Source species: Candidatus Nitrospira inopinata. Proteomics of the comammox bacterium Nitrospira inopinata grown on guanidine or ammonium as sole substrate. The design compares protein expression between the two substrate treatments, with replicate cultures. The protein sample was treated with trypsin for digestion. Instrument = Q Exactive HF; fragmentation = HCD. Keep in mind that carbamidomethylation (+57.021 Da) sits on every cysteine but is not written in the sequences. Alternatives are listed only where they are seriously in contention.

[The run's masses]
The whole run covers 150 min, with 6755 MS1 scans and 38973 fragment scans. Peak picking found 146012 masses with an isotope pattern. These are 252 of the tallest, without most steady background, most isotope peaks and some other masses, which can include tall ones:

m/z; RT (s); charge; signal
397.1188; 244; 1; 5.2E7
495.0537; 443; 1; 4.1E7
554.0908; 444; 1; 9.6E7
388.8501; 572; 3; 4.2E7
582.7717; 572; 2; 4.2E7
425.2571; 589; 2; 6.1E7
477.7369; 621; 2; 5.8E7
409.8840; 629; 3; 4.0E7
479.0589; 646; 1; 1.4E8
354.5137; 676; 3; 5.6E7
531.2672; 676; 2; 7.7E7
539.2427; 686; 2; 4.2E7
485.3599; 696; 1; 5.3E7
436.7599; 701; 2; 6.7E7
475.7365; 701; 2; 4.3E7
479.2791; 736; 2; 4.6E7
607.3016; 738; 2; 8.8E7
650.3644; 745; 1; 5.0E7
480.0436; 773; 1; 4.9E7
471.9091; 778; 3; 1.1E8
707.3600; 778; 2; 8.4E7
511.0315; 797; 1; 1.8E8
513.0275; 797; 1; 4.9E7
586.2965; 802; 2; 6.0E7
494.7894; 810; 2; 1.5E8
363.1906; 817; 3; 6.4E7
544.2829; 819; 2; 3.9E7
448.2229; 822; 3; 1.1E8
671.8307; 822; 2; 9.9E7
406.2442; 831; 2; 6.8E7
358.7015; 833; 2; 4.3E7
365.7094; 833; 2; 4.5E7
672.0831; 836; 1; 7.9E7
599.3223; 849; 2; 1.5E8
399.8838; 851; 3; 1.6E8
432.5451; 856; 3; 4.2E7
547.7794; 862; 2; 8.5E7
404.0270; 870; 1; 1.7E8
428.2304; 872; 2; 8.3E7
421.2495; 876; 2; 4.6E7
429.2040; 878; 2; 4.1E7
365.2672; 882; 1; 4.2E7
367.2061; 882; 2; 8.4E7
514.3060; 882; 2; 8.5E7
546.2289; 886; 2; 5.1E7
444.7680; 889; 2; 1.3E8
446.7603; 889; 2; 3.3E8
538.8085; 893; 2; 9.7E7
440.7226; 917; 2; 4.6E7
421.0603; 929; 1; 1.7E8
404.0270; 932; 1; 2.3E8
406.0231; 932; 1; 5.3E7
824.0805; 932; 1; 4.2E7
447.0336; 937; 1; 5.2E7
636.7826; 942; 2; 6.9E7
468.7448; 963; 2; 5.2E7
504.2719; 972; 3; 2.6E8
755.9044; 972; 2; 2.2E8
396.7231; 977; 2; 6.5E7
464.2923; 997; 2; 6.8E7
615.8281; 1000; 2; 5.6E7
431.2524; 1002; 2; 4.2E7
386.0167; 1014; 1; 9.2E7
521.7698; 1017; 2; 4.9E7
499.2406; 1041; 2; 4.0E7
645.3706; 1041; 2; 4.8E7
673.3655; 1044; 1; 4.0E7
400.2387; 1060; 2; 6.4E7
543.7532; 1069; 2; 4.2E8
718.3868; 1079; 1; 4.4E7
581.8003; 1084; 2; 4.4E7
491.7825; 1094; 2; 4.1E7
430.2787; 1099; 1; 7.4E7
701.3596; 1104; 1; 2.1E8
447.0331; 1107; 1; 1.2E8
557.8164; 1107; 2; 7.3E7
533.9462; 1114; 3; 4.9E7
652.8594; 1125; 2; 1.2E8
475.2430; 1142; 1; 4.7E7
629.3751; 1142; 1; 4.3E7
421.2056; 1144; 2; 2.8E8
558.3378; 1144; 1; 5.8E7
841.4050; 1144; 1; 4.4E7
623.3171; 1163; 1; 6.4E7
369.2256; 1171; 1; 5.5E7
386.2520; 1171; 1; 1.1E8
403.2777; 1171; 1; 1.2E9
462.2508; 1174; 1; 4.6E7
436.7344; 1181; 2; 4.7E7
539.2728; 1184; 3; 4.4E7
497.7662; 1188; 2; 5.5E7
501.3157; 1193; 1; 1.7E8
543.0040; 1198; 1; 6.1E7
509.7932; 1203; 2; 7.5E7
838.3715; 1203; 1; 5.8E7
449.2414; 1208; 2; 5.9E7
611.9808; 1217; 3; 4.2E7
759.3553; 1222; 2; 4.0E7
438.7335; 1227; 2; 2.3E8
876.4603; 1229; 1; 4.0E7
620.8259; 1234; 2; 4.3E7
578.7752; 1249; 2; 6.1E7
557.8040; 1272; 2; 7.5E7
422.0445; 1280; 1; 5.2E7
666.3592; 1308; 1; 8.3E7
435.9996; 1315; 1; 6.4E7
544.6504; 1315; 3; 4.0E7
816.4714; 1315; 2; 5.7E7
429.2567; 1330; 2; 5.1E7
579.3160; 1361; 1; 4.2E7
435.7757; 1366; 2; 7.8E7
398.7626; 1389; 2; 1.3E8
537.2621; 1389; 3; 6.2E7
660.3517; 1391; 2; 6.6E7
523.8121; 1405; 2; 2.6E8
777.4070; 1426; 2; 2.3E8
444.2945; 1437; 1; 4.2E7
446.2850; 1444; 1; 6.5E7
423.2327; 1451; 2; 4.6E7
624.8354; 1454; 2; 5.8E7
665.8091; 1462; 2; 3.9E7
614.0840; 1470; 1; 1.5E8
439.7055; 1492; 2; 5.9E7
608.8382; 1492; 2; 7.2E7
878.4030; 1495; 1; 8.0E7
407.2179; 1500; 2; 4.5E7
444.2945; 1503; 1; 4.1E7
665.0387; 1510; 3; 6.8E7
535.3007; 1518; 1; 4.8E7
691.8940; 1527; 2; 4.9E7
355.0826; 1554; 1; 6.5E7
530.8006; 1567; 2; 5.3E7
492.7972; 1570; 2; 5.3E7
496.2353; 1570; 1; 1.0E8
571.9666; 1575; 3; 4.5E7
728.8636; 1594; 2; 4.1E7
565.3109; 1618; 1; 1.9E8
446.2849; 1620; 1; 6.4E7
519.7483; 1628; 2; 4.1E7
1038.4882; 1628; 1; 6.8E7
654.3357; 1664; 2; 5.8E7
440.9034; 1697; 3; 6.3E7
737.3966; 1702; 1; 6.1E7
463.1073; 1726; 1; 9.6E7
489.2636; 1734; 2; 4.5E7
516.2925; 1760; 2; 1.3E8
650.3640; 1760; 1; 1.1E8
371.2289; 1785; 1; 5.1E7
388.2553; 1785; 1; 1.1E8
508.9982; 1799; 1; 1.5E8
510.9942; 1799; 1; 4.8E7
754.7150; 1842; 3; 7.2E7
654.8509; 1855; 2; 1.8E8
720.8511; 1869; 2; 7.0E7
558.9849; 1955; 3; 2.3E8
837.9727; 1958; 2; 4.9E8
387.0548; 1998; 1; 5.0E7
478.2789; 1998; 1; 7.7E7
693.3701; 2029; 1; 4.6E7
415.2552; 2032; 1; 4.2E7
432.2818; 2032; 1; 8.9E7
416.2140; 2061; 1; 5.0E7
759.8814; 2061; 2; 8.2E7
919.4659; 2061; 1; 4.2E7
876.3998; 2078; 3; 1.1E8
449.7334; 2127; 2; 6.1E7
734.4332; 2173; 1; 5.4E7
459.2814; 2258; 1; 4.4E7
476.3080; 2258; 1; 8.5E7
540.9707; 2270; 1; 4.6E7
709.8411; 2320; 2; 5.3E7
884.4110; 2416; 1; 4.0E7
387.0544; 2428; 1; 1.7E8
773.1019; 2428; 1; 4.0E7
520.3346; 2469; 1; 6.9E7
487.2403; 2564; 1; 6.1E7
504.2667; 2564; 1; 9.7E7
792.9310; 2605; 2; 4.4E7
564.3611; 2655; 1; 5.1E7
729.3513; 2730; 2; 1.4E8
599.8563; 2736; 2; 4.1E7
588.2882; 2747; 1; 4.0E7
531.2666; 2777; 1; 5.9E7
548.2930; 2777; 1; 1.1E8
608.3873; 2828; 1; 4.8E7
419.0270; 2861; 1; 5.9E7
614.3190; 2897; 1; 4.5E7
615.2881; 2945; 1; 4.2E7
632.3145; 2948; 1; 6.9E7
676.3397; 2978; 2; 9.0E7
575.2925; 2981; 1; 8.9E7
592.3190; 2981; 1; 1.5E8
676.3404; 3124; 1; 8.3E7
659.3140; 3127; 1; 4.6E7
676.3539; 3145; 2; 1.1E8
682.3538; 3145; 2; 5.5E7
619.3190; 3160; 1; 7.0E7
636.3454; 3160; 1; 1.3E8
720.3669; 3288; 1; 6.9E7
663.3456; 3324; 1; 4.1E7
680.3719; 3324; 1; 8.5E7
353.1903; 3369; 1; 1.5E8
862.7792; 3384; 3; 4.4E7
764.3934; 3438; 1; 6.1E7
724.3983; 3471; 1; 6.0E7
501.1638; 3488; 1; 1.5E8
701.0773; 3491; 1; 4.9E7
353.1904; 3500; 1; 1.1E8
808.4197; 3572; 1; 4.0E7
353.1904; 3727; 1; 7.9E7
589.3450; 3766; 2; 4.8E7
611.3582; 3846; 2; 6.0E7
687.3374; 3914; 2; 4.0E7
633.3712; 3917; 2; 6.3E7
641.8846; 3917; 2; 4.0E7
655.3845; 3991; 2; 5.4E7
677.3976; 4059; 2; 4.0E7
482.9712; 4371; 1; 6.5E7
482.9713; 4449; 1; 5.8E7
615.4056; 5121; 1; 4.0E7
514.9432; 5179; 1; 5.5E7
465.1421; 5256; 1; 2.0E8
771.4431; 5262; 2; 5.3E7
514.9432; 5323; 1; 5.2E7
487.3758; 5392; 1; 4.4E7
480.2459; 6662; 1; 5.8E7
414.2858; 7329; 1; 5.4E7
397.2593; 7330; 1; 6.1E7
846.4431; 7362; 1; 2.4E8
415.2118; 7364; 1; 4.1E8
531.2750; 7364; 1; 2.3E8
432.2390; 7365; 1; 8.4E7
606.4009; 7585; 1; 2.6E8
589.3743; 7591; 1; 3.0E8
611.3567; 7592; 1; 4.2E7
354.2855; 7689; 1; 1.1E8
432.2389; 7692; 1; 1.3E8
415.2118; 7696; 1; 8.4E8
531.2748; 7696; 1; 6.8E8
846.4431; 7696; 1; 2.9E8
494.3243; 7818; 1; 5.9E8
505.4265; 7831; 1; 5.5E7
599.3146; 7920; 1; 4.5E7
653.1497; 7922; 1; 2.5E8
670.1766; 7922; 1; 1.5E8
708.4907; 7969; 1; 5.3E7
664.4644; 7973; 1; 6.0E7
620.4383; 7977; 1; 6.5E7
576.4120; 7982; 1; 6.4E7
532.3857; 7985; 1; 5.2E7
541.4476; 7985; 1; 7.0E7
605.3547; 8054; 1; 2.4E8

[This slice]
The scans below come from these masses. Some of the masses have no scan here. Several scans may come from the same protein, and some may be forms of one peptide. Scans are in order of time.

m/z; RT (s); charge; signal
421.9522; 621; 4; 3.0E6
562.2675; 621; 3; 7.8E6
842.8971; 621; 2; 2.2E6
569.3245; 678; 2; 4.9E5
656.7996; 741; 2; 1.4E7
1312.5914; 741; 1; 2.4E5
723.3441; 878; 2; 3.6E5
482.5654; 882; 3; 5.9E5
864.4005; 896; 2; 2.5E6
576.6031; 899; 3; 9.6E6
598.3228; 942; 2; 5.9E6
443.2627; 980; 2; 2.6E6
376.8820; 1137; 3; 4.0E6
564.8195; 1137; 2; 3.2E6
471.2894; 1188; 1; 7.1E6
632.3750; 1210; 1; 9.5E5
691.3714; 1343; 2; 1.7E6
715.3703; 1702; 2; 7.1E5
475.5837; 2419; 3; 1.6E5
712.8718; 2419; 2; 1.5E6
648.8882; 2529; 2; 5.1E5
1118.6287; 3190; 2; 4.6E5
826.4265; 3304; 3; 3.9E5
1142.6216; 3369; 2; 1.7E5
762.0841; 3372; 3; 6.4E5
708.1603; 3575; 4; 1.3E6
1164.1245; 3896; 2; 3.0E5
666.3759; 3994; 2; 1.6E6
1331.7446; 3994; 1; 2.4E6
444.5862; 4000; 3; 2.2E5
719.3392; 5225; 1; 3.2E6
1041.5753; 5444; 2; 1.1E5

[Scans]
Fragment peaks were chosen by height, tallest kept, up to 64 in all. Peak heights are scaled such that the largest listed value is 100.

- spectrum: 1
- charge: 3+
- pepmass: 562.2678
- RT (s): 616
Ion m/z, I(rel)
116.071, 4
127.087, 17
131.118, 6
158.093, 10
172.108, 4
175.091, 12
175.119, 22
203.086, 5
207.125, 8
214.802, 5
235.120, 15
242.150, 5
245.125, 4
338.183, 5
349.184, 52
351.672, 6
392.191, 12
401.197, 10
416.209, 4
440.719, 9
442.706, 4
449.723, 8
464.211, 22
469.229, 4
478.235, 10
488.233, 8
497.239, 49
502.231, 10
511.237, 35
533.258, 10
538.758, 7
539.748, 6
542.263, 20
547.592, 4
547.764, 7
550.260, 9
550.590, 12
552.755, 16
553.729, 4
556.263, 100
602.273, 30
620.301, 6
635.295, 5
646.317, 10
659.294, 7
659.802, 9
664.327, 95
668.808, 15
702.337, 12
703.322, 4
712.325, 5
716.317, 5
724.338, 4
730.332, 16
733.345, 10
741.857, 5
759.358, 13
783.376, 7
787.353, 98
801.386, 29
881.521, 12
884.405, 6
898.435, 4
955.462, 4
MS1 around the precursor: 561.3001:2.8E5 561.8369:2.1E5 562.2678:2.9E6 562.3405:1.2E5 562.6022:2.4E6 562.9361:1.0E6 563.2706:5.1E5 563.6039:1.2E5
Peptide: AMGRADGAGPHTVDSSR - 0.99
Protein: Heme-binding protein (NITINOP_2709, A0A0S4KT87, Candidatus Nitrospira)
Peaks accounted for: 158.093: y1-17 | 175.091: a2 | 175.119: y1 | 203.086: b2 | 235.120: b5-18^2 | 245.125: y2-17 | 338.183: HTV internal | 349.184: y3 | 392.191: y7-18^2 | 401.197: y7^2 | 416.209: b4 | 440.719: y8-18^2 | 442.706: b10^2 | 449.723: y8^2 | 464.211: y4 | 478.235: y9^2 | 502.231: b11-18^2 | 511.237: b11^2 | 533.258: y11-18^2 | 542.263: y11^2 | 550.260: PHTVD internal | 552.755: b12-18^2 | 556.263: p-18^3 | 602.273: b6 | 635.295: y13^2 | 646.317: y6-18 | 659.294: b7 | 659.802: b14-18^2 | 664.327: y6 | 668.808: b14^2 | 702.337: a8 | 703.322: b15-18^2 | 712.325: b15^2 | 730.332: b8 | 733.345: y15-17^2 | 741.857: y15^2 | 759.358: a9 | 783.376: y7-18 | 787.353: b9 | 801.386: y7 | 884.405: b10 | 898.435: y8 | 955.462: y9

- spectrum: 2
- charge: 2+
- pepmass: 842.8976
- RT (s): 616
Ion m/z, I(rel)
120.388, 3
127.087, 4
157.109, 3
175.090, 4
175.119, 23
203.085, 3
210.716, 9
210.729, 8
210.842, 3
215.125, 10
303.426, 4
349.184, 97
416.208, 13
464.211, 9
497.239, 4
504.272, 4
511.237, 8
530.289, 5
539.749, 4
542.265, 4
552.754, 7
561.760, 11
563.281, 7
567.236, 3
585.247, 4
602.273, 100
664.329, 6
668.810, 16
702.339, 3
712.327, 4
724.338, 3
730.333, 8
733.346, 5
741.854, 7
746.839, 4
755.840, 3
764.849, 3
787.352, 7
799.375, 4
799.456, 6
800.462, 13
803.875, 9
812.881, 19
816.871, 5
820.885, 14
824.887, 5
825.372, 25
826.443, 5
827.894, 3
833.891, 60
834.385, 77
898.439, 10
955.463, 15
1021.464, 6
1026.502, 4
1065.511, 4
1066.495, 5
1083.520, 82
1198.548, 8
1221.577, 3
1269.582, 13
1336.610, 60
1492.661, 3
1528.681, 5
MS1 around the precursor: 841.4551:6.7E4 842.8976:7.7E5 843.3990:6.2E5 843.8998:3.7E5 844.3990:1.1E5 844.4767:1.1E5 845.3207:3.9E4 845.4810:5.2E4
Same neutral mass as scan 1, in a different charge state and at about the same time. Recurring here: that scan's y1, y3, y4, y6, y8, y9, y11^2 and y15^2.
Peptide: AMGRADGAGPHTVDSSR - 0.99
Protein: Heme-binding protein (NITINOP_2709, A0A0S4KT87, Candidatus Nitrospira)
Peaks accounted for: 157.109: y1-18 | 175.090: a2 | 175.119: y1 | 203.085: b2 | 349.184: y3 | 416.208: b4 | 464.211: y4 | 511.237: b11^2 | 542.265: y11^2 | 552.754: b12-18^2 | 561.760: b12^2 | 563.281: y5 | 585.247: b6-17 | 602.273: b6 | 664.329: y6 | 668.810: b14^2 | 702.339: a8 | 712.327: b15^2 | 730.333: b8 | 733.346: y15-17^2 | 741.854: y15^2 | 746.839: b16-18^2 | 755.840: b16^2 | 787.352: b9 | 833.891: p-18^2 | 834.385: p-17^2 | 898.439: y8 | 955.463: y9 | 1021.464: b11 | 1026.502: y10 | 1065.511: y11-18 | 1066.495: y11-17 | 1083.520: y11 | 1198.548: y12 | 1221.577: b13 | 1269.582: y13 | 1336.610: b14 | 1492.661: b16-18

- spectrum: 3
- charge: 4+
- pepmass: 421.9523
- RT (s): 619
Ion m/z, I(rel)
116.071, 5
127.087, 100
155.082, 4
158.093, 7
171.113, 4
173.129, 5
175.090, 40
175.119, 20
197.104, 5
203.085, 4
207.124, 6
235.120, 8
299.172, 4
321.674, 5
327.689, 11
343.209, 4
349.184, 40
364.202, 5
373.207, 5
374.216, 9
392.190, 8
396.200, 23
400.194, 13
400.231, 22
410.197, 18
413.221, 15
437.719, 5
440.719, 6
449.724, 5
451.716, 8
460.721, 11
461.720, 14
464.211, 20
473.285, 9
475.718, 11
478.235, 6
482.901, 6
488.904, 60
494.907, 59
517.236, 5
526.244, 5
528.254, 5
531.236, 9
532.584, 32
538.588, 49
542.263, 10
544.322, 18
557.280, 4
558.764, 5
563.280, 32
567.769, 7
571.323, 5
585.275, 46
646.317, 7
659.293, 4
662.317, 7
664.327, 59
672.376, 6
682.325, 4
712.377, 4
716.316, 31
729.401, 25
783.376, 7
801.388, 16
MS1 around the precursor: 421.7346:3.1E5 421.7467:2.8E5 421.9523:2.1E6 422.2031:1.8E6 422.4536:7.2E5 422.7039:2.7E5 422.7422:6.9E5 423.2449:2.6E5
The same neutral mass as scan 2, in a different charge state and at about the same time. The peaks in common include that scan's b2, y1, y3, y4, y5, y6 and y11^2.
Peptide: AMGRADGAGPHTVDSSR - 0.99
Protein: Heme-binding protein (NITINOP_2709, A0A0S4KT87, Candidatus Nitrospira)
Peaks accounted for: 127.087: GP-28 internal | 155.082: GP internal | 158.093: y1-17 | 175.090: a2 | 175.119: y1 | 203.085: b2 | 235.120: b5-18^2 | 349.184: y3 | 392.190: y7-18^2 | 400.194: GRAD internal | 440.719: y8-18^2 | 449.724: y8^2 | 464.211: y4 | 478.235: y9^2 | 494.907: y15^3 | 538.588: y16^3 | 542.263: y11^2 | 563.280: y5 | 646.317: y6-18 | 659.293: b7 | 664.327: y6 | 783.376: y7-18 | 801.388: y7

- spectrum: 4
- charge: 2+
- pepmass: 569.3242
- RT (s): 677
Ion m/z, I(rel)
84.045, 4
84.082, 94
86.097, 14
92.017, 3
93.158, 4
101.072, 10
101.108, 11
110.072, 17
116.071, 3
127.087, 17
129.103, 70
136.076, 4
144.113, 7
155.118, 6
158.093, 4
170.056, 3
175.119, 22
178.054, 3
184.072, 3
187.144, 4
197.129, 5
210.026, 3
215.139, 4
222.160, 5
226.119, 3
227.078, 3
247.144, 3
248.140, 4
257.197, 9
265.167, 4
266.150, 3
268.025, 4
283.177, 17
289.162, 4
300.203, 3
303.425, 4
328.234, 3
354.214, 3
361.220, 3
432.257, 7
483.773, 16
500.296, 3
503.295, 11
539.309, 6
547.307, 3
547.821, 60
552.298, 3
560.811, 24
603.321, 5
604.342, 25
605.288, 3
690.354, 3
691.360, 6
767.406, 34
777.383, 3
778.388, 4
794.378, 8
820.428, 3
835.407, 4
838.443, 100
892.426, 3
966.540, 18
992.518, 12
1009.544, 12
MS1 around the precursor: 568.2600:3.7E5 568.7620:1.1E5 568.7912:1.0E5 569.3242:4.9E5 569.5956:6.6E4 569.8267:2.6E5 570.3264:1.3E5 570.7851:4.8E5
Peptide: KK[+43.0058]AYTAASVR - 0.75; K[+43.0058]KAYTAASVR - 0.10
The peaks do not settle the modification site.
Protein: Heme-binding protein (NITINOP_2709, A0A0S4KT87, Candidatus Nitrospira)
Peaks accounted for, taking the likeliest candidate: 84.082: imm(K-17) | 101.108: a1 | 136.076: imm(Y) | 158.093: y1-17 | 175.119: y1 | 283.177: b2-17 | 300.203: b2 | 354.214: b3-17 | 361.220: y3 | 432.257: y4 | 503.295: y5 | 560.811: p-17^2 | 604.342: y6 | 767.406: y7 | 820.428: y8-18 | 838.443: y8 | 992.518: y9-17 | 1009.544: y9

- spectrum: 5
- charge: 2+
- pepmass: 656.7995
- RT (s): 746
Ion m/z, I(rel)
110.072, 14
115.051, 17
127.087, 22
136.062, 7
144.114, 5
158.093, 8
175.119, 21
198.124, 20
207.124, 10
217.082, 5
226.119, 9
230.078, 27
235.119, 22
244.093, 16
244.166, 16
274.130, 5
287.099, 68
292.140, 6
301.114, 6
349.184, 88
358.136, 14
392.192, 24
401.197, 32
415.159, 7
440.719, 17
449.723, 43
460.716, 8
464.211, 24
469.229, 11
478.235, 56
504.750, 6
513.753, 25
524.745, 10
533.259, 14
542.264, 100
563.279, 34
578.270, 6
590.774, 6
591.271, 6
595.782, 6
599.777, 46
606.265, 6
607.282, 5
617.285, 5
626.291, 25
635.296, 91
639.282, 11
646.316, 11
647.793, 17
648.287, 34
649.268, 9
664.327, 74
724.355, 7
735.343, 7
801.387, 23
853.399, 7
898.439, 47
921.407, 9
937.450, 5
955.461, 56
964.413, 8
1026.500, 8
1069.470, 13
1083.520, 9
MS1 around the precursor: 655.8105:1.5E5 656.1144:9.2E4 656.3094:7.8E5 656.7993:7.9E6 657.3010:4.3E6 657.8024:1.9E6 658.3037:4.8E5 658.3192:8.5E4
Relative to scan 3, the neutral mass is about 372.20 Da lighter. Recurring here: scan 3's y3, y4, y5, y6, y7, y8^2, y9^2 and y11^2. Shifted by that mass: that scan's b7 to 287.099 (b3 here).
Peptide: [+43.0058]-ADGAGPHTVDSSR - 0.90
Protein: Heme-binding protein (NITINOP_2709, A0A0S4KT87, Candidatus Nitrospira)
Peaks accounted for: 110.072: imm(H) | 115.051: b1 | 158.093: y1-17 | 175.119: y1 | 207.124: PH-28 internal | 226.119: AGP internal | 230.078: b2 | 235.119: PH internal | 244.093: DGA internal | 287.099: b3 | 292.140: GPH internal | 301.114: DGAG internal | 349.184: y3 | 358.136: b4 | 392.192: y7-18^2 | 401.197: y7^2 | 415.159: b5 | 440.719: y8-18^2 | 449.723: y8^2 | 464.211: y4 | 469.229: y9-18^2 | 478.235: y9^2 | 504.750: y10-18^2 | 513.753: y10^2 | 533.259: y11-18^2 | 542.264: y11^2 | 563.279: y5 | 590.774: y12-18^2 | 591.271: y12-18^2 iso1 | 599.777: y12^2 | 646.316: y6-18 | 647.793: p-18^2 | 648.287: p-17^2 | 649.268: b7 | 664.327: y6 | 801.387: y7 | 898.439: y8 | 937.450: y9-18 | 955.461: y9 | 964.413: b10 | 1026.500: y10 | 1083.520: y11

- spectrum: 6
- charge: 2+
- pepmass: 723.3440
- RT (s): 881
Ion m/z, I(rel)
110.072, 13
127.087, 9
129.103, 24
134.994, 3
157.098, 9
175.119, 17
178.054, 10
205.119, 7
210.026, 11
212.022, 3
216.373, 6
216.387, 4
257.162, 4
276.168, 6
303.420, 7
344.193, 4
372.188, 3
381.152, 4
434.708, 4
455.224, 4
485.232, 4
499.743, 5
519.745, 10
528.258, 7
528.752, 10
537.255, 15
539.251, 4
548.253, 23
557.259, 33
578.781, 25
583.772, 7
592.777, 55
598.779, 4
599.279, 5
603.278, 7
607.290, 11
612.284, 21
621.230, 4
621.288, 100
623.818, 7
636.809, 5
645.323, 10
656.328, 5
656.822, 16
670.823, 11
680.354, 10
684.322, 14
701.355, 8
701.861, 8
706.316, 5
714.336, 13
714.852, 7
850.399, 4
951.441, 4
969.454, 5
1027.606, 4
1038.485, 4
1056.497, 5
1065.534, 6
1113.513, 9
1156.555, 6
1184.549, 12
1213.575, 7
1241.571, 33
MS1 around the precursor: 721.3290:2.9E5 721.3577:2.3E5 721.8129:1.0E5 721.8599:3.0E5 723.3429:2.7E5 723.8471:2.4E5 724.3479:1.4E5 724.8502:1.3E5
Peptide: GEGHRFPSTSGAGVS - 0.99
Protein: 4-diphosphocytidyl-2-C-methyl-D-erythritol kinase (ispE, A0A0S4KS95, Candidatus Nitrospira)
Peaks accounted for: 110.072: imm(H) | 129.103: GV-28 internal | 157.098: GV internal | 205.119: y2 | 372.188: y5-18 | 381.152: b4 | 434.708: b8^2 | 485.232: b9^2 | 519.745: b10-18^2 | 528.752: b10^2 | 537.255: b5 | 548.253: b11-18^2 | 557.259: b11^2 | 583.772: b12-18^2 | 592.777: b12^2 | 612.284: b13-18^2 | 621.288: b13^2 | 656.328: a6 | 670.823: b14^2 | 684.322: b6 | 714.336: p-18^2 | 850.399: b8-18 | 951.441: b9-18 | 969.454: b9 | 1038.485: b10-18 | 1056.497: b10 | 1065.534: y11 | 1113.513: b11 | 1156.555: a12 | 1184.549: b12 | 1213.575: a13 | 1241.571: b13

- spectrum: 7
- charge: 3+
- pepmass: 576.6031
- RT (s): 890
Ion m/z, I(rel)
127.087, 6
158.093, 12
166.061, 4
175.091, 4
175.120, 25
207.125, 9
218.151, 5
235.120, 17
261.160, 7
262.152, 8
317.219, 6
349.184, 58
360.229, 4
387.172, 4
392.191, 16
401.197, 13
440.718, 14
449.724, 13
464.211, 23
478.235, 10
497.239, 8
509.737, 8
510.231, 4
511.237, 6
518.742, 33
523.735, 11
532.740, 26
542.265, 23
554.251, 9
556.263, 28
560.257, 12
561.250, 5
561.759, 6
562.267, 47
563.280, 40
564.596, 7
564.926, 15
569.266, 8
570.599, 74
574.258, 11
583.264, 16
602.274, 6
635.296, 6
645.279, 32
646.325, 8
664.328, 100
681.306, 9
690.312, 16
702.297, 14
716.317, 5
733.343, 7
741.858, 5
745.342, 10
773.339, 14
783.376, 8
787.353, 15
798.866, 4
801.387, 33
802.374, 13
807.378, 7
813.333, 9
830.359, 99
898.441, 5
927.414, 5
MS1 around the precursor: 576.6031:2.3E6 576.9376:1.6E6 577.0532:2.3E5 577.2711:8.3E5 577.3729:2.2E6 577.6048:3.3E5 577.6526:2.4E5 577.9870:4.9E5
Against scan 1, the neutral mass is about 43.01 Da heavier. The peaks in common include scan 1's y7, y7^2, y8, y8^2, y9^2, y11^2, y13^2 and y15^2. Moved by the same mass: scan 1's b6 to 645.279, b7 to 702.297, b8 to 773.339, b9 to 830.359, b10 to 927.414.
Peptide: [+43.0058]-AMGRADGAGPHTVDSSR - 0.85; something else - 0.15
Protein: Heme-binding protein (NITINOP_2709, A0A0S4KT87, Candidatus Nitrospira)
Peaks accounted for: 158.093: y1-17 | 175.120: y1 | 207.125: PH-28 internal | 235.120: PH internal | 262.152: y2 | 349.184: y3 | 387.172: b8^2 | 392.191: y7-18^2 | 401.197: y7^2 | 440.718: y8-18^2 | 449.724: y8^2 | 464.211: y4 | 478.235: y9^2 | 523.735: b11-18^2 | 532.740: b11^2 | 542.265: y11^2 | 563.280: y5 | 570.599: p-18^3 | 574.258: b12-18^2 | 583.264: b12^2 | 635.296: y13^2 | 645.279: b6 | 664.328: y6 | 681.306: b14-18^2 | 690.312: b14^2 | 702.297: b7 | 733.343: y15-17^2 | 741.858: y15^2 | 745.342: a8 | 773.339: b8 | 783.376: y7-18 | 798.866: y16-17^2 | 801.387: y7 | 807.378: y16^2 | 813.333: b9-17 | 830.359: b9 | 898.441: y8 | 927.414: b10

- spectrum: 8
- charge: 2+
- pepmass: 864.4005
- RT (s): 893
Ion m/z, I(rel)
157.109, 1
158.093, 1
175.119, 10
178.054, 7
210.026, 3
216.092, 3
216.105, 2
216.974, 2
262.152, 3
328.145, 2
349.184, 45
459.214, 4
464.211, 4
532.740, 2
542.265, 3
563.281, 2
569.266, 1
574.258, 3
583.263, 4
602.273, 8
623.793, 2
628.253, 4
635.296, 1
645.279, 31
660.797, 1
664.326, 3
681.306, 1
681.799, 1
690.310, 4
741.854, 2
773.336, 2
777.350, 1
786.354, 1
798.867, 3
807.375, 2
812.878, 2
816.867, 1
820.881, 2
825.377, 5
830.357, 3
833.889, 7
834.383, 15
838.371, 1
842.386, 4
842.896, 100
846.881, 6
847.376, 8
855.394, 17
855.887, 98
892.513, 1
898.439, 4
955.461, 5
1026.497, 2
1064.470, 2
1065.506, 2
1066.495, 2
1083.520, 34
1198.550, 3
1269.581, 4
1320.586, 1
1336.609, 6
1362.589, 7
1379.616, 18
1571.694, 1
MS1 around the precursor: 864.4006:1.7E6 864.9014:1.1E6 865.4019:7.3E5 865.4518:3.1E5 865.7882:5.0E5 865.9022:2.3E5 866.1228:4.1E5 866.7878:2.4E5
The same neutral mass as scan 7, at another charge and at about the same time. The peaks in common include that scan's y4, y5, y6, y8, y11^2, y13^2, y15^2 and y16^2.
Peptide: [+43.0058]-AMGRADGAGPHTVDSSR - 0.80; something else - 0.20
Protein: Heme-binding protein (NITINOP_2709, A0A0S4KT87, Candidatus Nitrospira), if the peptide is right
Peaks accounted for: 157.109: y1-18 | 158.093: y1-17 | 175.119: y1 | 262.152: y2 | 349.184: y3 | 459.214: b4 | 464.211: y4 | 532.740: b11^2 | 542.265: y11^2 | 563.281: y5 | 574.258: b12-18^2 | 583.263: b12^2 | 623.793: b13-18^2 | 628.253: b6-17 | 635.296: y13^2 | 645.279: b6 | 664.326: y6 | 681.306: b14-18^2 | 681.799: b14-17^2 | 690.310: b14^2 | 741.854: y15^2 | 773.336: b8 | 777.350: b16^2 | 798.867: y16-17^2 | 807.375: y16^2 | 830.357: b9 | 855.394: p-18^2 | 855.887: p-17^2 | 898.439: y8 | 955.461: y9 | 1026.497: y10 | 1064.470: b11 | 1065.506: y11-18 | 1066.495: y11-17 | 1083.520: y11 | 1198.550: y12 | 1269.581: y13 | 1362.589: b14-17 | 1379.616: b14

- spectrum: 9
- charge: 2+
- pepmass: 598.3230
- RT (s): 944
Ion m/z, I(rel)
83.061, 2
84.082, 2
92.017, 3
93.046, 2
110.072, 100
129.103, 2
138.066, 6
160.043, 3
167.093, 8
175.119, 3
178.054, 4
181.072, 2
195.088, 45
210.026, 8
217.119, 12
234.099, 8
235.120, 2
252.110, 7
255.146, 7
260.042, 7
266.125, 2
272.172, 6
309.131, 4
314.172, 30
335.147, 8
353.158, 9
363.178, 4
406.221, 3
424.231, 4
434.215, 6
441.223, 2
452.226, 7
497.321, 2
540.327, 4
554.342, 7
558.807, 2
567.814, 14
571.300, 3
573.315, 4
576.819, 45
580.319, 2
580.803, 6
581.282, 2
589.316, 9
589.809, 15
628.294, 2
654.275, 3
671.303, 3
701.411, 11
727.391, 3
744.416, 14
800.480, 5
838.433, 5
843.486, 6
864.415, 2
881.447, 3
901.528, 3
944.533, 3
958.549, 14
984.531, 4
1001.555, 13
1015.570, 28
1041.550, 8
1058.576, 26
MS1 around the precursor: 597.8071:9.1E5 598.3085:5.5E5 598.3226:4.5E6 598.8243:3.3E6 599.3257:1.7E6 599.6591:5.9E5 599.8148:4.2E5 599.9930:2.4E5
Peptide: HGGTVFGPK[+43.0058]PR - 0.80; something else - 0.20
Protein: Large ribosomal subunit protein uL4 (rplD, A0A0S4KQI6, Candidatus Nitrospira), if the peptide is right
Peaks accounted for: 110.072: imm(H) | 167.093: a2 | 175.119: y1 | 195.088: b2 | 234.099: b3-18 | 252.110: b3 | 255.146: y2-17 | 272.172: y2 | 335.147: b4-18 | 353.158: b4 | 424.231: a5 | 434.215: b5-18 | 452.226: b5 | 540.327: y4 | 580.319: y5-17 | 581.282: b6-18 | 589.316: p-18^2 | 589.809: p-17^2 | 727.391: y6-17 | 744.416: y6 | 843.486: y7 | 944.533: y8 | 984.531: y9-17 | 1001.555: y9 | 1041.550: y10-17 | 1058.576: y10

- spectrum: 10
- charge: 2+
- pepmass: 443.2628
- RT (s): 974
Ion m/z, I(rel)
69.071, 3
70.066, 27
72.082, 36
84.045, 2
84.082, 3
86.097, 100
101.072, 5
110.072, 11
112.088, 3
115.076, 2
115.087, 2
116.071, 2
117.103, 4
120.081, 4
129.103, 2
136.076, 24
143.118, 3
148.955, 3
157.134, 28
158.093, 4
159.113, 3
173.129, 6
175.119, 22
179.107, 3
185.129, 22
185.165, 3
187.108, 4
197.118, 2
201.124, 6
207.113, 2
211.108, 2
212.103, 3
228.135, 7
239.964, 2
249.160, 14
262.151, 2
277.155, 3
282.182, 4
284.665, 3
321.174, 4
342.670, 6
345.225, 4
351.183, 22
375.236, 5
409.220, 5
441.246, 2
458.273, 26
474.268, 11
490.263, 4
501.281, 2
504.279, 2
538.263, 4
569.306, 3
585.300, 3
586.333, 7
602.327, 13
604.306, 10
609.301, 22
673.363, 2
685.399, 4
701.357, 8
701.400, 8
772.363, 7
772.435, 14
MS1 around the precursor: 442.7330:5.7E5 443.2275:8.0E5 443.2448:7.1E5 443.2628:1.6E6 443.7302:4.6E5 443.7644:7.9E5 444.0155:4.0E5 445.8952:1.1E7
Peptide: IAVQEAVR - 0.95
Protein: Small ribosomal subunit protein uS2 (rpsB, A0A0S4KY60, Candidatus Nitrospira)
Peaks accounted for: 72.082: imm(V) | 84.045: imm(E-18) | 86.097: imm(L/I) | 101.072: imm(Q) | 112.088: imm(R-17) | 157.134: a2 | 158.093: y1-17 | 175.119: y1 | 185.129: b2 | 228.135: VQ internal | 345.225: y3 | 474.268: y4 | 585.300: y5-17 | 602.327: y5 | 701.400: y6 | 772.435: y7

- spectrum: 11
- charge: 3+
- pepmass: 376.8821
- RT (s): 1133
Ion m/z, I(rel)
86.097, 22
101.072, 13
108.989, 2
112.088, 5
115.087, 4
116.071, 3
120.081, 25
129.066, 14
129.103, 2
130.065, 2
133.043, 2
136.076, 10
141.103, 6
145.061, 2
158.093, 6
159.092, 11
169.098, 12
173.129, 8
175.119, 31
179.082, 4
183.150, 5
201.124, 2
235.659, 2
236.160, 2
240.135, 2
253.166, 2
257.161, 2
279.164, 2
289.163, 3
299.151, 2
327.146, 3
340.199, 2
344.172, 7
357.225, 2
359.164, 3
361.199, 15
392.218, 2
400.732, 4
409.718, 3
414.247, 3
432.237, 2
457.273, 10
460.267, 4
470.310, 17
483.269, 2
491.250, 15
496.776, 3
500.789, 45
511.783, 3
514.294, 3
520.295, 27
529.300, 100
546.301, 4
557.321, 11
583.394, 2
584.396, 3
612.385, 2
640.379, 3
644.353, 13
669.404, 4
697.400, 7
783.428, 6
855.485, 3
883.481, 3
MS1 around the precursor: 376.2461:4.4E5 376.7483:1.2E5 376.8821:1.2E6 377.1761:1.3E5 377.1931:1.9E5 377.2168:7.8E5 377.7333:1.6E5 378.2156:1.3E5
Peptide: AGSLRSPVWR - 0.99
Protein: Large ribosomal subunit protein uL4 (rplD, A0A0S4KQI6, Candidatus Nitrospira)
Peaks accounted for: 86.097: imm(L/I) | 101.072: a2 | 112.088: imm(R-17) | 129.066: b2 | 145.061: GS internal | 158.093: y1-17 | 159.092: imm(W) | 173.129: SL-28 internal | 175.119: y1 | 201.124: SL internal | 279.164: y4^2 | 344.172: y2-17 | 357.225: SLR internal | 361.199: y2 | 392.218: y6-17^2 | 400.732: y6^2 | 414.247: GSLR internal | 457.273: y7^2 | 460.267: y3 | 500.789: y8^2 | 520.295: y9-18^2 | 529.300: y9^2 | 557.321: y4 | 644.353: y5 | 783.428: y6-17

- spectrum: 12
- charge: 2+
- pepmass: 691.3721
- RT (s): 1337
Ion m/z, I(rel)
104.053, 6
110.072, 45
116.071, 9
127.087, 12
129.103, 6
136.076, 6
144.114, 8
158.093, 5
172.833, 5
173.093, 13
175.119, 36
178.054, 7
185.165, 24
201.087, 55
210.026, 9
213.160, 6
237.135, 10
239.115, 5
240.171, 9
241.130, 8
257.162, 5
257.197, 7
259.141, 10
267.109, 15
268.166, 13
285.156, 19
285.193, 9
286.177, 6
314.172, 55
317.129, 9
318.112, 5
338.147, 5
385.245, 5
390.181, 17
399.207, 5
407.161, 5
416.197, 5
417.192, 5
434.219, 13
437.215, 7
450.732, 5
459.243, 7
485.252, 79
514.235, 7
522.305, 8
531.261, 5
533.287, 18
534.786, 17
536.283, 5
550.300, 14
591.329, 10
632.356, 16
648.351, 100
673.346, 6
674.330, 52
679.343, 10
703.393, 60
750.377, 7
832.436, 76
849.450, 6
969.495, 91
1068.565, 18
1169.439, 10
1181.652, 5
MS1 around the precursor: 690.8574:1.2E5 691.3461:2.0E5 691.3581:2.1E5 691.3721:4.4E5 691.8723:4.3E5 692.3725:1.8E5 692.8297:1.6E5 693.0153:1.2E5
Peptide: AELVHEAVVMQR - 0.99
Protein: Large ribosomal subunit protein uL4 (rplD, A0A0S4KQI6, Candidatus Nitrospira)
Peaks accounted for: 104.053: imm(M) | 110.072: imm(H) | 158.093: y1-17 | 173.093: a2 | 175.119: y1 | 185.165: LV-28 internal | 201.087: b2 | 213.160: LV internal | 237.135: VH internal | 239.115: HE-28 internal | 267.109: HE internal | 286.177: a3 | 314.172: b3 | 338.147: HEA internal | 417.192: y3-17 | 434.219: y3 | 437.215: VHEA internal | 485.252: y8^2 | 522.305: a5 | 533.287: y4 | 534.786: y9^2 | 550.300: b5 | 591.329: y10^2 | 632.356: y5 | 679.343: b6 | 703.393: y6 | 750.377: b7 | 832.436: y7 | 849.450: b8 | 969.495: y8 | 1068.565: y9 | 1181.652: y10

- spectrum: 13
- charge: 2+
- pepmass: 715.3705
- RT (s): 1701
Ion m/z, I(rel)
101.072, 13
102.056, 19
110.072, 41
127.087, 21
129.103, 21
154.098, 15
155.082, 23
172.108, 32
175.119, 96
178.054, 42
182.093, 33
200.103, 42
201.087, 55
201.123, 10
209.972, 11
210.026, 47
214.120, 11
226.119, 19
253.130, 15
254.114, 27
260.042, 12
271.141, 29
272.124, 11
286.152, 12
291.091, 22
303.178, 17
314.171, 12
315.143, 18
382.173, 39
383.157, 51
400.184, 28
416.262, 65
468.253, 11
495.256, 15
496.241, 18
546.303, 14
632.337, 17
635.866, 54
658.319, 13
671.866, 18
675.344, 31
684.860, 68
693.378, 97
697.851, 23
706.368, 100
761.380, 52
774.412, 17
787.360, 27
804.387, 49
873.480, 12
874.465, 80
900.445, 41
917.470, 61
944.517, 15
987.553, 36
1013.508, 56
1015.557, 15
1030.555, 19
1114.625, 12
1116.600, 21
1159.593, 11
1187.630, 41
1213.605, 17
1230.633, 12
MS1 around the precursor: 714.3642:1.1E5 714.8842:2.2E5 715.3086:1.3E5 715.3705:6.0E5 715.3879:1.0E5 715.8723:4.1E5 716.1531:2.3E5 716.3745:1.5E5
Peptide: QAAEILEEEAK[+43.0058]R - 0.90
Protein: Small ribosomal subunit protein uS2 (rpsB, A0A0S4KY60, Candidatus Nitrospira)
Peaks accounted for: 101.072: a1 | 102.056: imm(E) | 172.108: a2 | 175.119: y1 | 182.093: b2-18 | 200.103: b2 | 201.087: AE internal | 253.130: b3-18 | 254.114: b3-17 | 271.141: b3 | 272.124: AAE internal | 314.171: AEI internal | 382.173: b4-18 | 383.157: b4-17 | 400.184: b4 | 495.256: b5-18 | 496.241: b5-17 | 546.303: y4 | 658.319: y5-17 | 675.344: y5 | 706.368: p-18^2 | 787.360: y6-17 | 804.387: y6 | 900.445: y7-17 | 917.470: y7 | 1030.555: y8 | 1159.593: y9 | 1213.605: y10-17 | 1230.633: y10

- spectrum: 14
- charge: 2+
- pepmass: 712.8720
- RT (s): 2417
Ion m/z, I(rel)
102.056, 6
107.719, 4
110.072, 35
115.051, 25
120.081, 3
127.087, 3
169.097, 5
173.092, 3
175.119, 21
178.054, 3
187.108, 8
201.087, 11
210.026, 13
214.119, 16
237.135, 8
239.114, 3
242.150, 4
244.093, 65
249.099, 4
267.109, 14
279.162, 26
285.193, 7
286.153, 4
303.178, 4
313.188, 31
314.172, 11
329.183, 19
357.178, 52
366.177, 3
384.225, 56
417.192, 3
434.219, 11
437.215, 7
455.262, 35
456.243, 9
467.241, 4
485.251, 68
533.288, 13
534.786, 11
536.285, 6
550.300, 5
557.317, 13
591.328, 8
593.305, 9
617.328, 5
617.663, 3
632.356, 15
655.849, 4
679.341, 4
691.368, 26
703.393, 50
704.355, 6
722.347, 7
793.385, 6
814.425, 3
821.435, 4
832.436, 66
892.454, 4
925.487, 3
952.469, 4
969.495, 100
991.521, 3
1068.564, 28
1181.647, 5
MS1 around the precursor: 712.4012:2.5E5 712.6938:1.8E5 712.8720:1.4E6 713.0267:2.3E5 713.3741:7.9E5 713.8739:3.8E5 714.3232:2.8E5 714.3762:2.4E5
Compared with scan 12, this peptide measures about 43.00 Da heavier. Recurring here: that scan's y6, y7, y8, y8^2, y9, y9^2, y10 and y10^2. Shifted by that mass: scan 12's b2 to 244.093, b3 to 357.178, b5 to 593.305, b6 to 722.347, b7 to 793.385.
Peptide: [+43.0058]-AELVHEAVVMQR - 0.90
Protein: Large ribosomal subunit protein uL4 (rplD, A0A0S4KQI6, Candidatus Nitrospira)
Peaks accounted for: 102.056: imm(E) | 110.072: imm(H) | 115.051: b1 | 173.092: EA-28 internal | 175.119: y1 | 201.087: EA internal | 237.135: VH internal | 239.114: HE-28 internal | 244.093: b2 | 249.099: HE-18 internal | 267.109: HE internal | 286.153: y2-17 | 303.178: y2 | 329.183: a3 | 357.178: b3 | 366.177: VHE internal | 417.192: y3-17 | 434.219: y3 | 437.215: VHEA internal | 456.243: b4 | 485.251: y8^2 | 533.288: y4 | 534.786: y9^2 | 591.328: y10^2 | 593.305: b5 | 632.356: y5 | 655.849: y11^2 | 703.393: y6 | 704.355: p-17^2 | 722.347: b6 | 793.385: b7 | 814.425: y7-18 | 832.436: y7 | 892.454: b8 | 952.469: y8-17 | 969.495: y8 | 991.521: b9 | 1068.564: y9 | 1181.647: y10

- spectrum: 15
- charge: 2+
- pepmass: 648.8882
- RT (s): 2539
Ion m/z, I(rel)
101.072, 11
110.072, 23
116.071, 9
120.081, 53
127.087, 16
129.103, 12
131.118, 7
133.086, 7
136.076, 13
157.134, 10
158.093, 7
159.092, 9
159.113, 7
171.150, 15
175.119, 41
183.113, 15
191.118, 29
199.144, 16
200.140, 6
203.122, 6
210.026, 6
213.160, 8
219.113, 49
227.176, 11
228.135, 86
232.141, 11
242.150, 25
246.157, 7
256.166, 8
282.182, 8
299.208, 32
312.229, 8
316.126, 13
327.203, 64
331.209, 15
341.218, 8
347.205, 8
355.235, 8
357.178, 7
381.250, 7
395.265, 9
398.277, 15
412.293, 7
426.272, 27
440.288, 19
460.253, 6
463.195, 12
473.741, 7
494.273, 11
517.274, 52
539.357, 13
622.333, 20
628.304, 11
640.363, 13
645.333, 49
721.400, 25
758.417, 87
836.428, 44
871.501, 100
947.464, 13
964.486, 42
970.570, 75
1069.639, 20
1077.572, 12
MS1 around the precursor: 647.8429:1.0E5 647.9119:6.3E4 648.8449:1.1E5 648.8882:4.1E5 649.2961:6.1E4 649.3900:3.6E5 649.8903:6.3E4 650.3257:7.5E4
Peptide: AGVVVLLQGEVGR - 0.99
Protein: Large ribosomal subunit protein uL4 (rplD, A0A0S4KQI6, Candidatus Nitrospira)
Peaks accounted for: 101.072: a2 | 158.093: y1-17 | 171.150: VV-28 internal | 175.119: y1 | 199.144: VV internal | 200.140: a3 | 213.160: VL internal | 227.176: LL internal | 228.135: b3 | 232.141: y2 | 242.150: LQ internal | 256.166: GVV internal | 299.208: a4 | 312.229: VVL internal | 327.203: b4 | 331.209: y3 | 355.235: LLQ internal | 398.277: a5 | 426.272: b5 | 460.253: y4 | 517.274: y5 | 539.357: b6 | 628.304: y6-17 | 645.333: y6 | 758.417: y7 | 871.501: y8 | 970.570: y9 | 1069.639: y10

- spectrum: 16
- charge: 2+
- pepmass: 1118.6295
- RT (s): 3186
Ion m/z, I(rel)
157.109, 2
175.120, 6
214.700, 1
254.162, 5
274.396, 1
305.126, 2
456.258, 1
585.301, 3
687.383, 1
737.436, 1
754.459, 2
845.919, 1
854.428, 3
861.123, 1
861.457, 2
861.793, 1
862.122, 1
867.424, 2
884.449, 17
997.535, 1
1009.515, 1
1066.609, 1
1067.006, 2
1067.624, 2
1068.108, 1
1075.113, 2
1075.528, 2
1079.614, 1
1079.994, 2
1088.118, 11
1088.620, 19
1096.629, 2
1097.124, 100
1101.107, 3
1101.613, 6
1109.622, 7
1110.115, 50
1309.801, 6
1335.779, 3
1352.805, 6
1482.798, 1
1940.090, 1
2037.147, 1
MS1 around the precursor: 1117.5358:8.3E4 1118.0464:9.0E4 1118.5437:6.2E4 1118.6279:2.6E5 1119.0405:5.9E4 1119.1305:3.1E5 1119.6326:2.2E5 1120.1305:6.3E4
Peptide: RPTTELADLISK[+43.0058]NPALQGLR - 0.40; something else - 0.60
Protein: Heme-binding protein (NITINOP_2709, A0A0S4KT87, Candidatus Nitrospira), if the peptide is right
Peaks accounted for: 157.109: y1-18 | 175.120: y1 | 254.162: b2 | 456.258: b4 | 585.301: b5 | 737.436: y7-17 | 754.459: y7 | 867.424: b8-17 | 884.449: b8 | 997.535: b9 | 1109.622: p-18^2 | 1110.115: p-17^2 | 1335.779: y12-17 | 1352.805: y12 | 1482.798: b13

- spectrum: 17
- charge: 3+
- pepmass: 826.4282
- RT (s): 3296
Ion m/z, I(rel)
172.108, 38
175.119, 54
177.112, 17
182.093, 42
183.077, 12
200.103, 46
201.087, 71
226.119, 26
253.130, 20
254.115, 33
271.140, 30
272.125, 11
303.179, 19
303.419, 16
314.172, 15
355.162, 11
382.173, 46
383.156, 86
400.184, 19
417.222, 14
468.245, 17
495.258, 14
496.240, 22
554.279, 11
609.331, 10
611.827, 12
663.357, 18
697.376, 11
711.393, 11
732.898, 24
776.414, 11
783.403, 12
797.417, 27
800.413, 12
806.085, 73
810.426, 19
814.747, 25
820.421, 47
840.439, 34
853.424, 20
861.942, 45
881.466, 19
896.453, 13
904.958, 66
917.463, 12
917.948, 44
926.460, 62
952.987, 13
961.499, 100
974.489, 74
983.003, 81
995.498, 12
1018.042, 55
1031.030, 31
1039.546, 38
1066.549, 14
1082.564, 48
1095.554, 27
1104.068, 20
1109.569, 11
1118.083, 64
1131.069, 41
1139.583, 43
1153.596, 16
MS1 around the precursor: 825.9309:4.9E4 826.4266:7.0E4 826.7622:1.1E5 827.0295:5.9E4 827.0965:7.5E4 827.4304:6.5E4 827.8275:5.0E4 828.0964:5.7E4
Relative to scan 13, this peptide measures about 1047.54 Da heavier. Recurring here: that scan's b2, b3, b4 and y1.
Peptide: QAAEILEEEAK[+43.0058]RANAFFVNQR - 0.90
Protein: Small ribosomal subunit protein uS2 (rpsB, A0A0S4KY60, Candidatus Nitrospira)
Peaks accounted for: 172.108: a2 | 175.119: y1 | 182.093: b2-18 | 183.077: b2-17 | 200.103: b2 | 201.087: AE internal | 253.130: b3-18 | 254.115: b3-17 | 271.140: b3 | 272.125: AAE internal | 303.179: y2 | 314.172: AEI internal | 382.173: b4-18 | 383.156: b4-17 | 400.184: b4 | 417.222: y3 | 495.258: b5-18 | 496.240: b5-17 | 609.331: b6-17 | 611.827: y10^2 | 663.357: y5 | 697.376: y11^2 | 732.898: y12^2 | 797.417: y13^2 | 810.426: y6 | 820.421: p-18^3 | 853.424: y14-17^2 | 861.942: y14^2 | 881.466: y7 | 917.463: y15-18^2 | 917.948: y15-17^2 | 926.460: y15^2 | 974.489: y16-17^2 | 983.003: y16^2 | 995.498: y8 | 1031.030: b18^2 | 1039.546: y17^2 | 1066.549: y9 | 1095.554: y18-17^2 | 1104.068: y18^2 | 1131.069: y19-17^2 | 1139.583: y19^2

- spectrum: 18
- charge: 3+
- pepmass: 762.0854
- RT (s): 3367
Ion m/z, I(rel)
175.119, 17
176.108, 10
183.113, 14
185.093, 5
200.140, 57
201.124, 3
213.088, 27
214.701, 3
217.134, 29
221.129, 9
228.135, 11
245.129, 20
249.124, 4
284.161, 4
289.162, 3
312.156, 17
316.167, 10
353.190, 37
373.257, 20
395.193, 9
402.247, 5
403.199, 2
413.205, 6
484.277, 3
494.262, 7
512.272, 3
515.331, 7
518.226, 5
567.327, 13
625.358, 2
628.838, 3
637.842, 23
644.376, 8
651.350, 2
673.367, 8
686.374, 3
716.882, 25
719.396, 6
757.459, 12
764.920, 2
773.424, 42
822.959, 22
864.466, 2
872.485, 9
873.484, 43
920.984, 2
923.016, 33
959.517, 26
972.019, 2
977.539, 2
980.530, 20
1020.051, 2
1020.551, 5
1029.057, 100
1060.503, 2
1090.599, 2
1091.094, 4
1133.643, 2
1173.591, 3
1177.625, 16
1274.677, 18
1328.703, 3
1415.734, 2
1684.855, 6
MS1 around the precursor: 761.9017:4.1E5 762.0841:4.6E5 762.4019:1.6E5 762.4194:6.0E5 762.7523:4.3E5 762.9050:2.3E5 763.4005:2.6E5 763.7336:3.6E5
Peptide: NLPDVTVLSPDRLNVYDVVR - 0.99
Protein: Large ribosomal subunit protein uL4 (rplD, A0A0S4KQI6, Candidatus Nitrospira)
Peaks accounted for: 175.119: y1 | 183.113: VT-18 internal | 185.093: SP internal | 200.140: a2 | 201.124: VT internal | 213.088: PD internal | 228.135: b2 | 312.156: PDV internal | 373.257: y3 | 413.205: PDVT internal | 512.272: PDVTV internal | 567.327: y9^2 | 625.358: PDVTVL internal | 651.350: y5 | 673.367: y11^2 | 686.374: y18^3 | 716.882: y12^2 | 773.424: y13^2 | 822.959: y14^2 | 864.466: y7 | 873.484: y15^2 | 923.016: y16^2 | 972.019: y17-17^2 | 977.539: y8 | 980.530: y17^2 | 1020.051: y18-18^2 | 1020.551: y18-17^2 | 1029.057: y18^2 | 1133.643: y9 | 1328.703: y11-17 | 1415.734: y12-17

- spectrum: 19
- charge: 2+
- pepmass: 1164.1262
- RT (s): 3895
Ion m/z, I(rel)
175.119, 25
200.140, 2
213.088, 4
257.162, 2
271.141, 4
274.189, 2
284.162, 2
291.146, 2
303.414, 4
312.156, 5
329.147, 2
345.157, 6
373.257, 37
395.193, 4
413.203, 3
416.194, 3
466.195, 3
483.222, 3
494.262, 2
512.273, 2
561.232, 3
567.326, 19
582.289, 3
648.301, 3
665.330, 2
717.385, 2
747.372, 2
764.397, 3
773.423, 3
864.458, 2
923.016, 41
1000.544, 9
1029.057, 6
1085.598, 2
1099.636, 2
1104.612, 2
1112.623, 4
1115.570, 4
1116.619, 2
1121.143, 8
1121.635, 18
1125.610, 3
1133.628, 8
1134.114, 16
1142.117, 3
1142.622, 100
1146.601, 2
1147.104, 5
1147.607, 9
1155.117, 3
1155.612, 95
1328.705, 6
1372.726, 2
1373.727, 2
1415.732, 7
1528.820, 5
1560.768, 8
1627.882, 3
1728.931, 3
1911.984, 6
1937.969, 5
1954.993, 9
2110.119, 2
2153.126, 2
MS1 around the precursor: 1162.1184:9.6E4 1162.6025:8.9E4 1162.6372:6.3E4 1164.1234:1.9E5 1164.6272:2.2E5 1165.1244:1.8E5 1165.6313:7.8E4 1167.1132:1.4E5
Compared with scan 18, the neutral mass is about 43.00 Da heavier. The peaks in common include that scan's y1, y3, y7, y13^2, y16^2 and y18^2. Shifted by that mass: scan 18's b2 to 271.141.
Peptide: [+43.0058]-NLPDVTVLSPDRLNVYDVVR - 0.80; something else - 0.20
Protein: Large ribosomal subunit protein uL4 (rplD, A0A0S4KQI6, Candidatus Nitrospira), if the peptide is right
Peaks accounted for: 175.119: y1 | 213.088: PD internal | 257.162: y2-17 | 271.141: b2 | 274.189: y2 | 312.156: PDV internal | 373.257: y3 | 413.203: PDVT internal | 466.195: b4-17 | 483.222: b4 | 512.273: PDVTV internal | 582.289: b5 | 665.330: b6-18 | 764.397: b7-18 | 773.423: y13^2 | 864.458: y7 | 923.016: y16^2 | 1029.057: y18^2 | 1085.598: y19^2 | 1116.619: y9-17 | 1155.117: p-18^2 | 1155.612: p-17^2 | 1328.705: y11-17 | 1415.732: y12-17 | 1528.820: y13-17 | 1627.882: y14-17 | 1728.931: y15-17 | 1937.969: b17-17 | 1954.993: b17 | 2153.126: b19

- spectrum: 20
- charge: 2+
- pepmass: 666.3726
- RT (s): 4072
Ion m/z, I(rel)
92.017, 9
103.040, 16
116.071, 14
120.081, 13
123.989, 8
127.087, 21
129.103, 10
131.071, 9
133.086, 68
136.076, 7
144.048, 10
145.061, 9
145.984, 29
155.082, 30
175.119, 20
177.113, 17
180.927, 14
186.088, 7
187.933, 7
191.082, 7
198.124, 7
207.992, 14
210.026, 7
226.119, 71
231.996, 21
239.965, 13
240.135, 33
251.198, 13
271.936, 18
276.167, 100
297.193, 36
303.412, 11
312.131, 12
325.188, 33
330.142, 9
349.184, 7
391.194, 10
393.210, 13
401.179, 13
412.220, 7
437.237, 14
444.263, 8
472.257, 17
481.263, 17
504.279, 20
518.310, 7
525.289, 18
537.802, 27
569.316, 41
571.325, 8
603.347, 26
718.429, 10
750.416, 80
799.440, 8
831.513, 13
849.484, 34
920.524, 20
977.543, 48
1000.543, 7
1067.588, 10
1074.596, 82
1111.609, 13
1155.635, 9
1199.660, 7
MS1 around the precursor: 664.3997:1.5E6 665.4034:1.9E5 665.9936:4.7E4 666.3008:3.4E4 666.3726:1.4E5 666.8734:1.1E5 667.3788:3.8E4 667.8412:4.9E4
Peptide: [+43.0058]-TLPGAVFVLDTR - 0.90
Protein: Small ribosomal subunit protein uS2 (rpsB, A0A0S4KY60, Candidatus Nitrospira)
Peaks accounted for: 120.081: imm(F) | 127.087: PG-28 internal | 145.061: b1 | 155.082: PG internal | 175.119: y1 | 226.119: PGA internal | 240.135: b2-18 | 276.167: y2 | 325.188: PGAV internal | 391.194: y3 | 412.220: b4 | 472.257: PGAVF internal | 504.279: y4 | 537.802: y10^2 | 571.325: PGAVFV internal | 603.347: y5 | 750.416: y6 | 849.484: y7 | 920.524: y8 | 977.543: y9 | 1074.596: y10

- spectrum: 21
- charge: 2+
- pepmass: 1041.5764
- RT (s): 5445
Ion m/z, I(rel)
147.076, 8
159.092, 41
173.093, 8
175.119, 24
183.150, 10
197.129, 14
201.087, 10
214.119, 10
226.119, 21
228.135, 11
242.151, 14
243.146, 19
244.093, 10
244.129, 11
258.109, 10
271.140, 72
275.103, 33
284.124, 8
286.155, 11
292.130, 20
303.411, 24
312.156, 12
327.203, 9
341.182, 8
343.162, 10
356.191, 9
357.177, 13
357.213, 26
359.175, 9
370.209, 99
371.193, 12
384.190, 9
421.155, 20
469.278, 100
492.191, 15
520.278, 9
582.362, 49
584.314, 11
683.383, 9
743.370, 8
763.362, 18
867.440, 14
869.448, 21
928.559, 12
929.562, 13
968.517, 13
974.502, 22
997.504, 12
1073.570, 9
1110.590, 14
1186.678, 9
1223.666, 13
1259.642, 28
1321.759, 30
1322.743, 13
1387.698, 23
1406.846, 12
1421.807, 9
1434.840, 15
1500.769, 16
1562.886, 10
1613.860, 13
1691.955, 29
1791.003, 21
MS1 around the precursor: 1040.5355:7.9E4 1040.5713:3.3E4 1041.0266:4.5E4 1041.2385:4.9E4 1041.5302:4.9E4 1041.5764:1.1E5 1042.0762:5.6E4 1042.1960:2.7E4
Peptide: [+43.0058]-AGVVVLLQGEVGRIQEVWS - 0.90
Protein: Large ribosomal subunit protein uL4 (rplD, A0A0S4KQI6, Candidatus Nitrospira)
Peaks accounted for: 159.092: imm(W) | 242.151: LQ internal | 243.146: a3 | 258.109: QE internal | 271.140: b3 | 286.155: VW internal | 292.130: y2 | 343.162: GEVG internal | 357.177: QEV internal | 370.209: b4 | 371.193: IQE internal | 469.278: b5 | 582.362: b6 | 743.370: y6-18 | 974.502: y8 | 1073.570: y9 | 1259.642: y11 | 1321.759: b13 | 1387.698: y12 | 1406.846: a14 | 1434.840: b14 | 1500.769: y13 | 1562.886: b15 | 1613.860: y14 | 1691.955: b16 | 1791.003: b17

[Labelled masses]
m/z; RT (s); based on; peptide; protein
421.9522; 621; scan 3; AMGRADGAGPHTVDSSR; Heme-binding protein (A0A0S4KT87)
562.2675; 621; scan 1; AMGRADGAGPHTVDSSR; Heme-binding protein (A0A0S4KT87)
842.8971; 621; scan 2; AMGRADGAGPHTVDSSR; Heme-binding protein (A0A0S4KT87)
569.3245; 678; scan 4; KK[+43.0058]AYTAASVR (site uncertain); Heme-binding protein (A0A0S4KT87)
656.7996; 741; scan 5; [+43.0058]-ADGAGPHTVDSSR; Heme-binding protein (A0A0S4KT87)
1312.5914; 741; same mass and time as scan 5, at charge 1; [+43.0058]-ADGAGPHTVDSSR; Heme-binding protein (A0A0S4KT87)
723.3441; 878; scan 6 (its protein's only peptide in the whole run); GEGHRFPSTSGAGVS; ispE (rests on one peptide)
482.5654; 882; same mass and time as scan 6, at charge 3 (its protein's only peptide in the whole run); GEGHRFPSTSGAGVS; ispE (rests on one peptide)
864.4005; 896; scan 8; [+43.0058]-AMGRADGAGPHTVDSSR (uncertain); Heme-binding protein (A0A0S4KT87), if the peptide is right
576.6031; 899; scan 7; [+43.0058]-AMGRADGAGPHTVDSSR; Heme-binding protein (A0A0S4KT87)
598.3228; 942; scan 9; HGGTVFGPK[+43.0058]PR (uncertain); rplD, if the peptide is right
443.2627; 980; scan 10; IAVQEAVR; rpsB
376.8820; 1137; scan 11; AGSLRSPVWR; rplD
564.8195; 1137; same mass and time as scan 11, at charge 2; AGSLRSPVWR; rplD
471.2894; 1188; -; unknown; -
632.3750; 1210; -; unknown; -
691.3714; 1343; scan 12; AELVHEAVVMQR; rplD
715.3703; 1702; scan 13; QAAEILEEEAK[+43.0058]R; rpsB
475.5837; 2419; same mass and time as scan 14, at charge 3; [+43.0058]-AELVHEAVVMQR; rplD
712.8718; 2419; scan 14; [+43.0058]-AELVHEAVVMQR; rplD
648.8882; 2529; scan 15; AGVVVLLQGEVGR; rplD
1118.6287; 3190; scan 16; RPTTELADLISK[+43.0058]NPALQGLR (only a guess); Heme-binding protein (A0A0S4KT87), if the peptide is right
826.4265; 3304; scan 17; QAAEILEEEAK[+43.0058]RANAFFVNQR; rpsB
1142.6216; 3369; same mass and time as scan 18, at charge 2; NLPDVTVLSPDRLNVYDVVR; rplD
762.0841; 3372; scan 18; NLPDVTVLSPDRLNVYDVVR; rplD
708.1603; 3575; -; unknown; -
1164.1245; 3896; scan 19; [+43.0058]-NLPDVTVLSPDRLNVYDVVR (uncertain); rplD, if the peptide is right
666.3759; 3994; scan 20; [+43.0058]-TLPGAVFVLDTR; rpsB
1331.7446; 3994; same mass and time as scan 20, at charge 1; [+43.0058]-TLPGAVFVLDTR; rpsB
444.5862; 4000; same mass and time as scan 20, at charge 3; [+43.0058]-TLPGAVFVLDTR; rpsB
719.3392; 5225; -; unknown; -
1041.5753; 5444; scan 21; [+43.0058]-AGVVVLLQGEVGRIQEVWS; rplD

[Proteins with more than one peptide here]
- Scans 1, 2, 3, 4, 5 and 7: 3 peptides of Heme-binding protein (NITINOP_2709, A0A0S4KT87, Candidatus Nitrospira). These scans cover residues 86-112 of its 189 residues. Scans 8 and 16 may belong here too.
- Scans 10, 13, 17 and 20: 4 peptides of Small ribosomal subunit protein uS2 (rpsB, A0A0S4KY60, Candidatus Nitrospira). These scans cover residues 75-95, 156-167 and 171-178 of its 257 residues.
- Scans 11, 12, 14, 15, 18 and 21: 5 peptides of Large ribosomal subunit protein uL4 (rplD, A0A0S4KQI6, Candidatus Nitrospira). These scans cover residues 30-41, 75-84 and 169-207 of its 207 residues. Scans 9 and 19 may belong here too.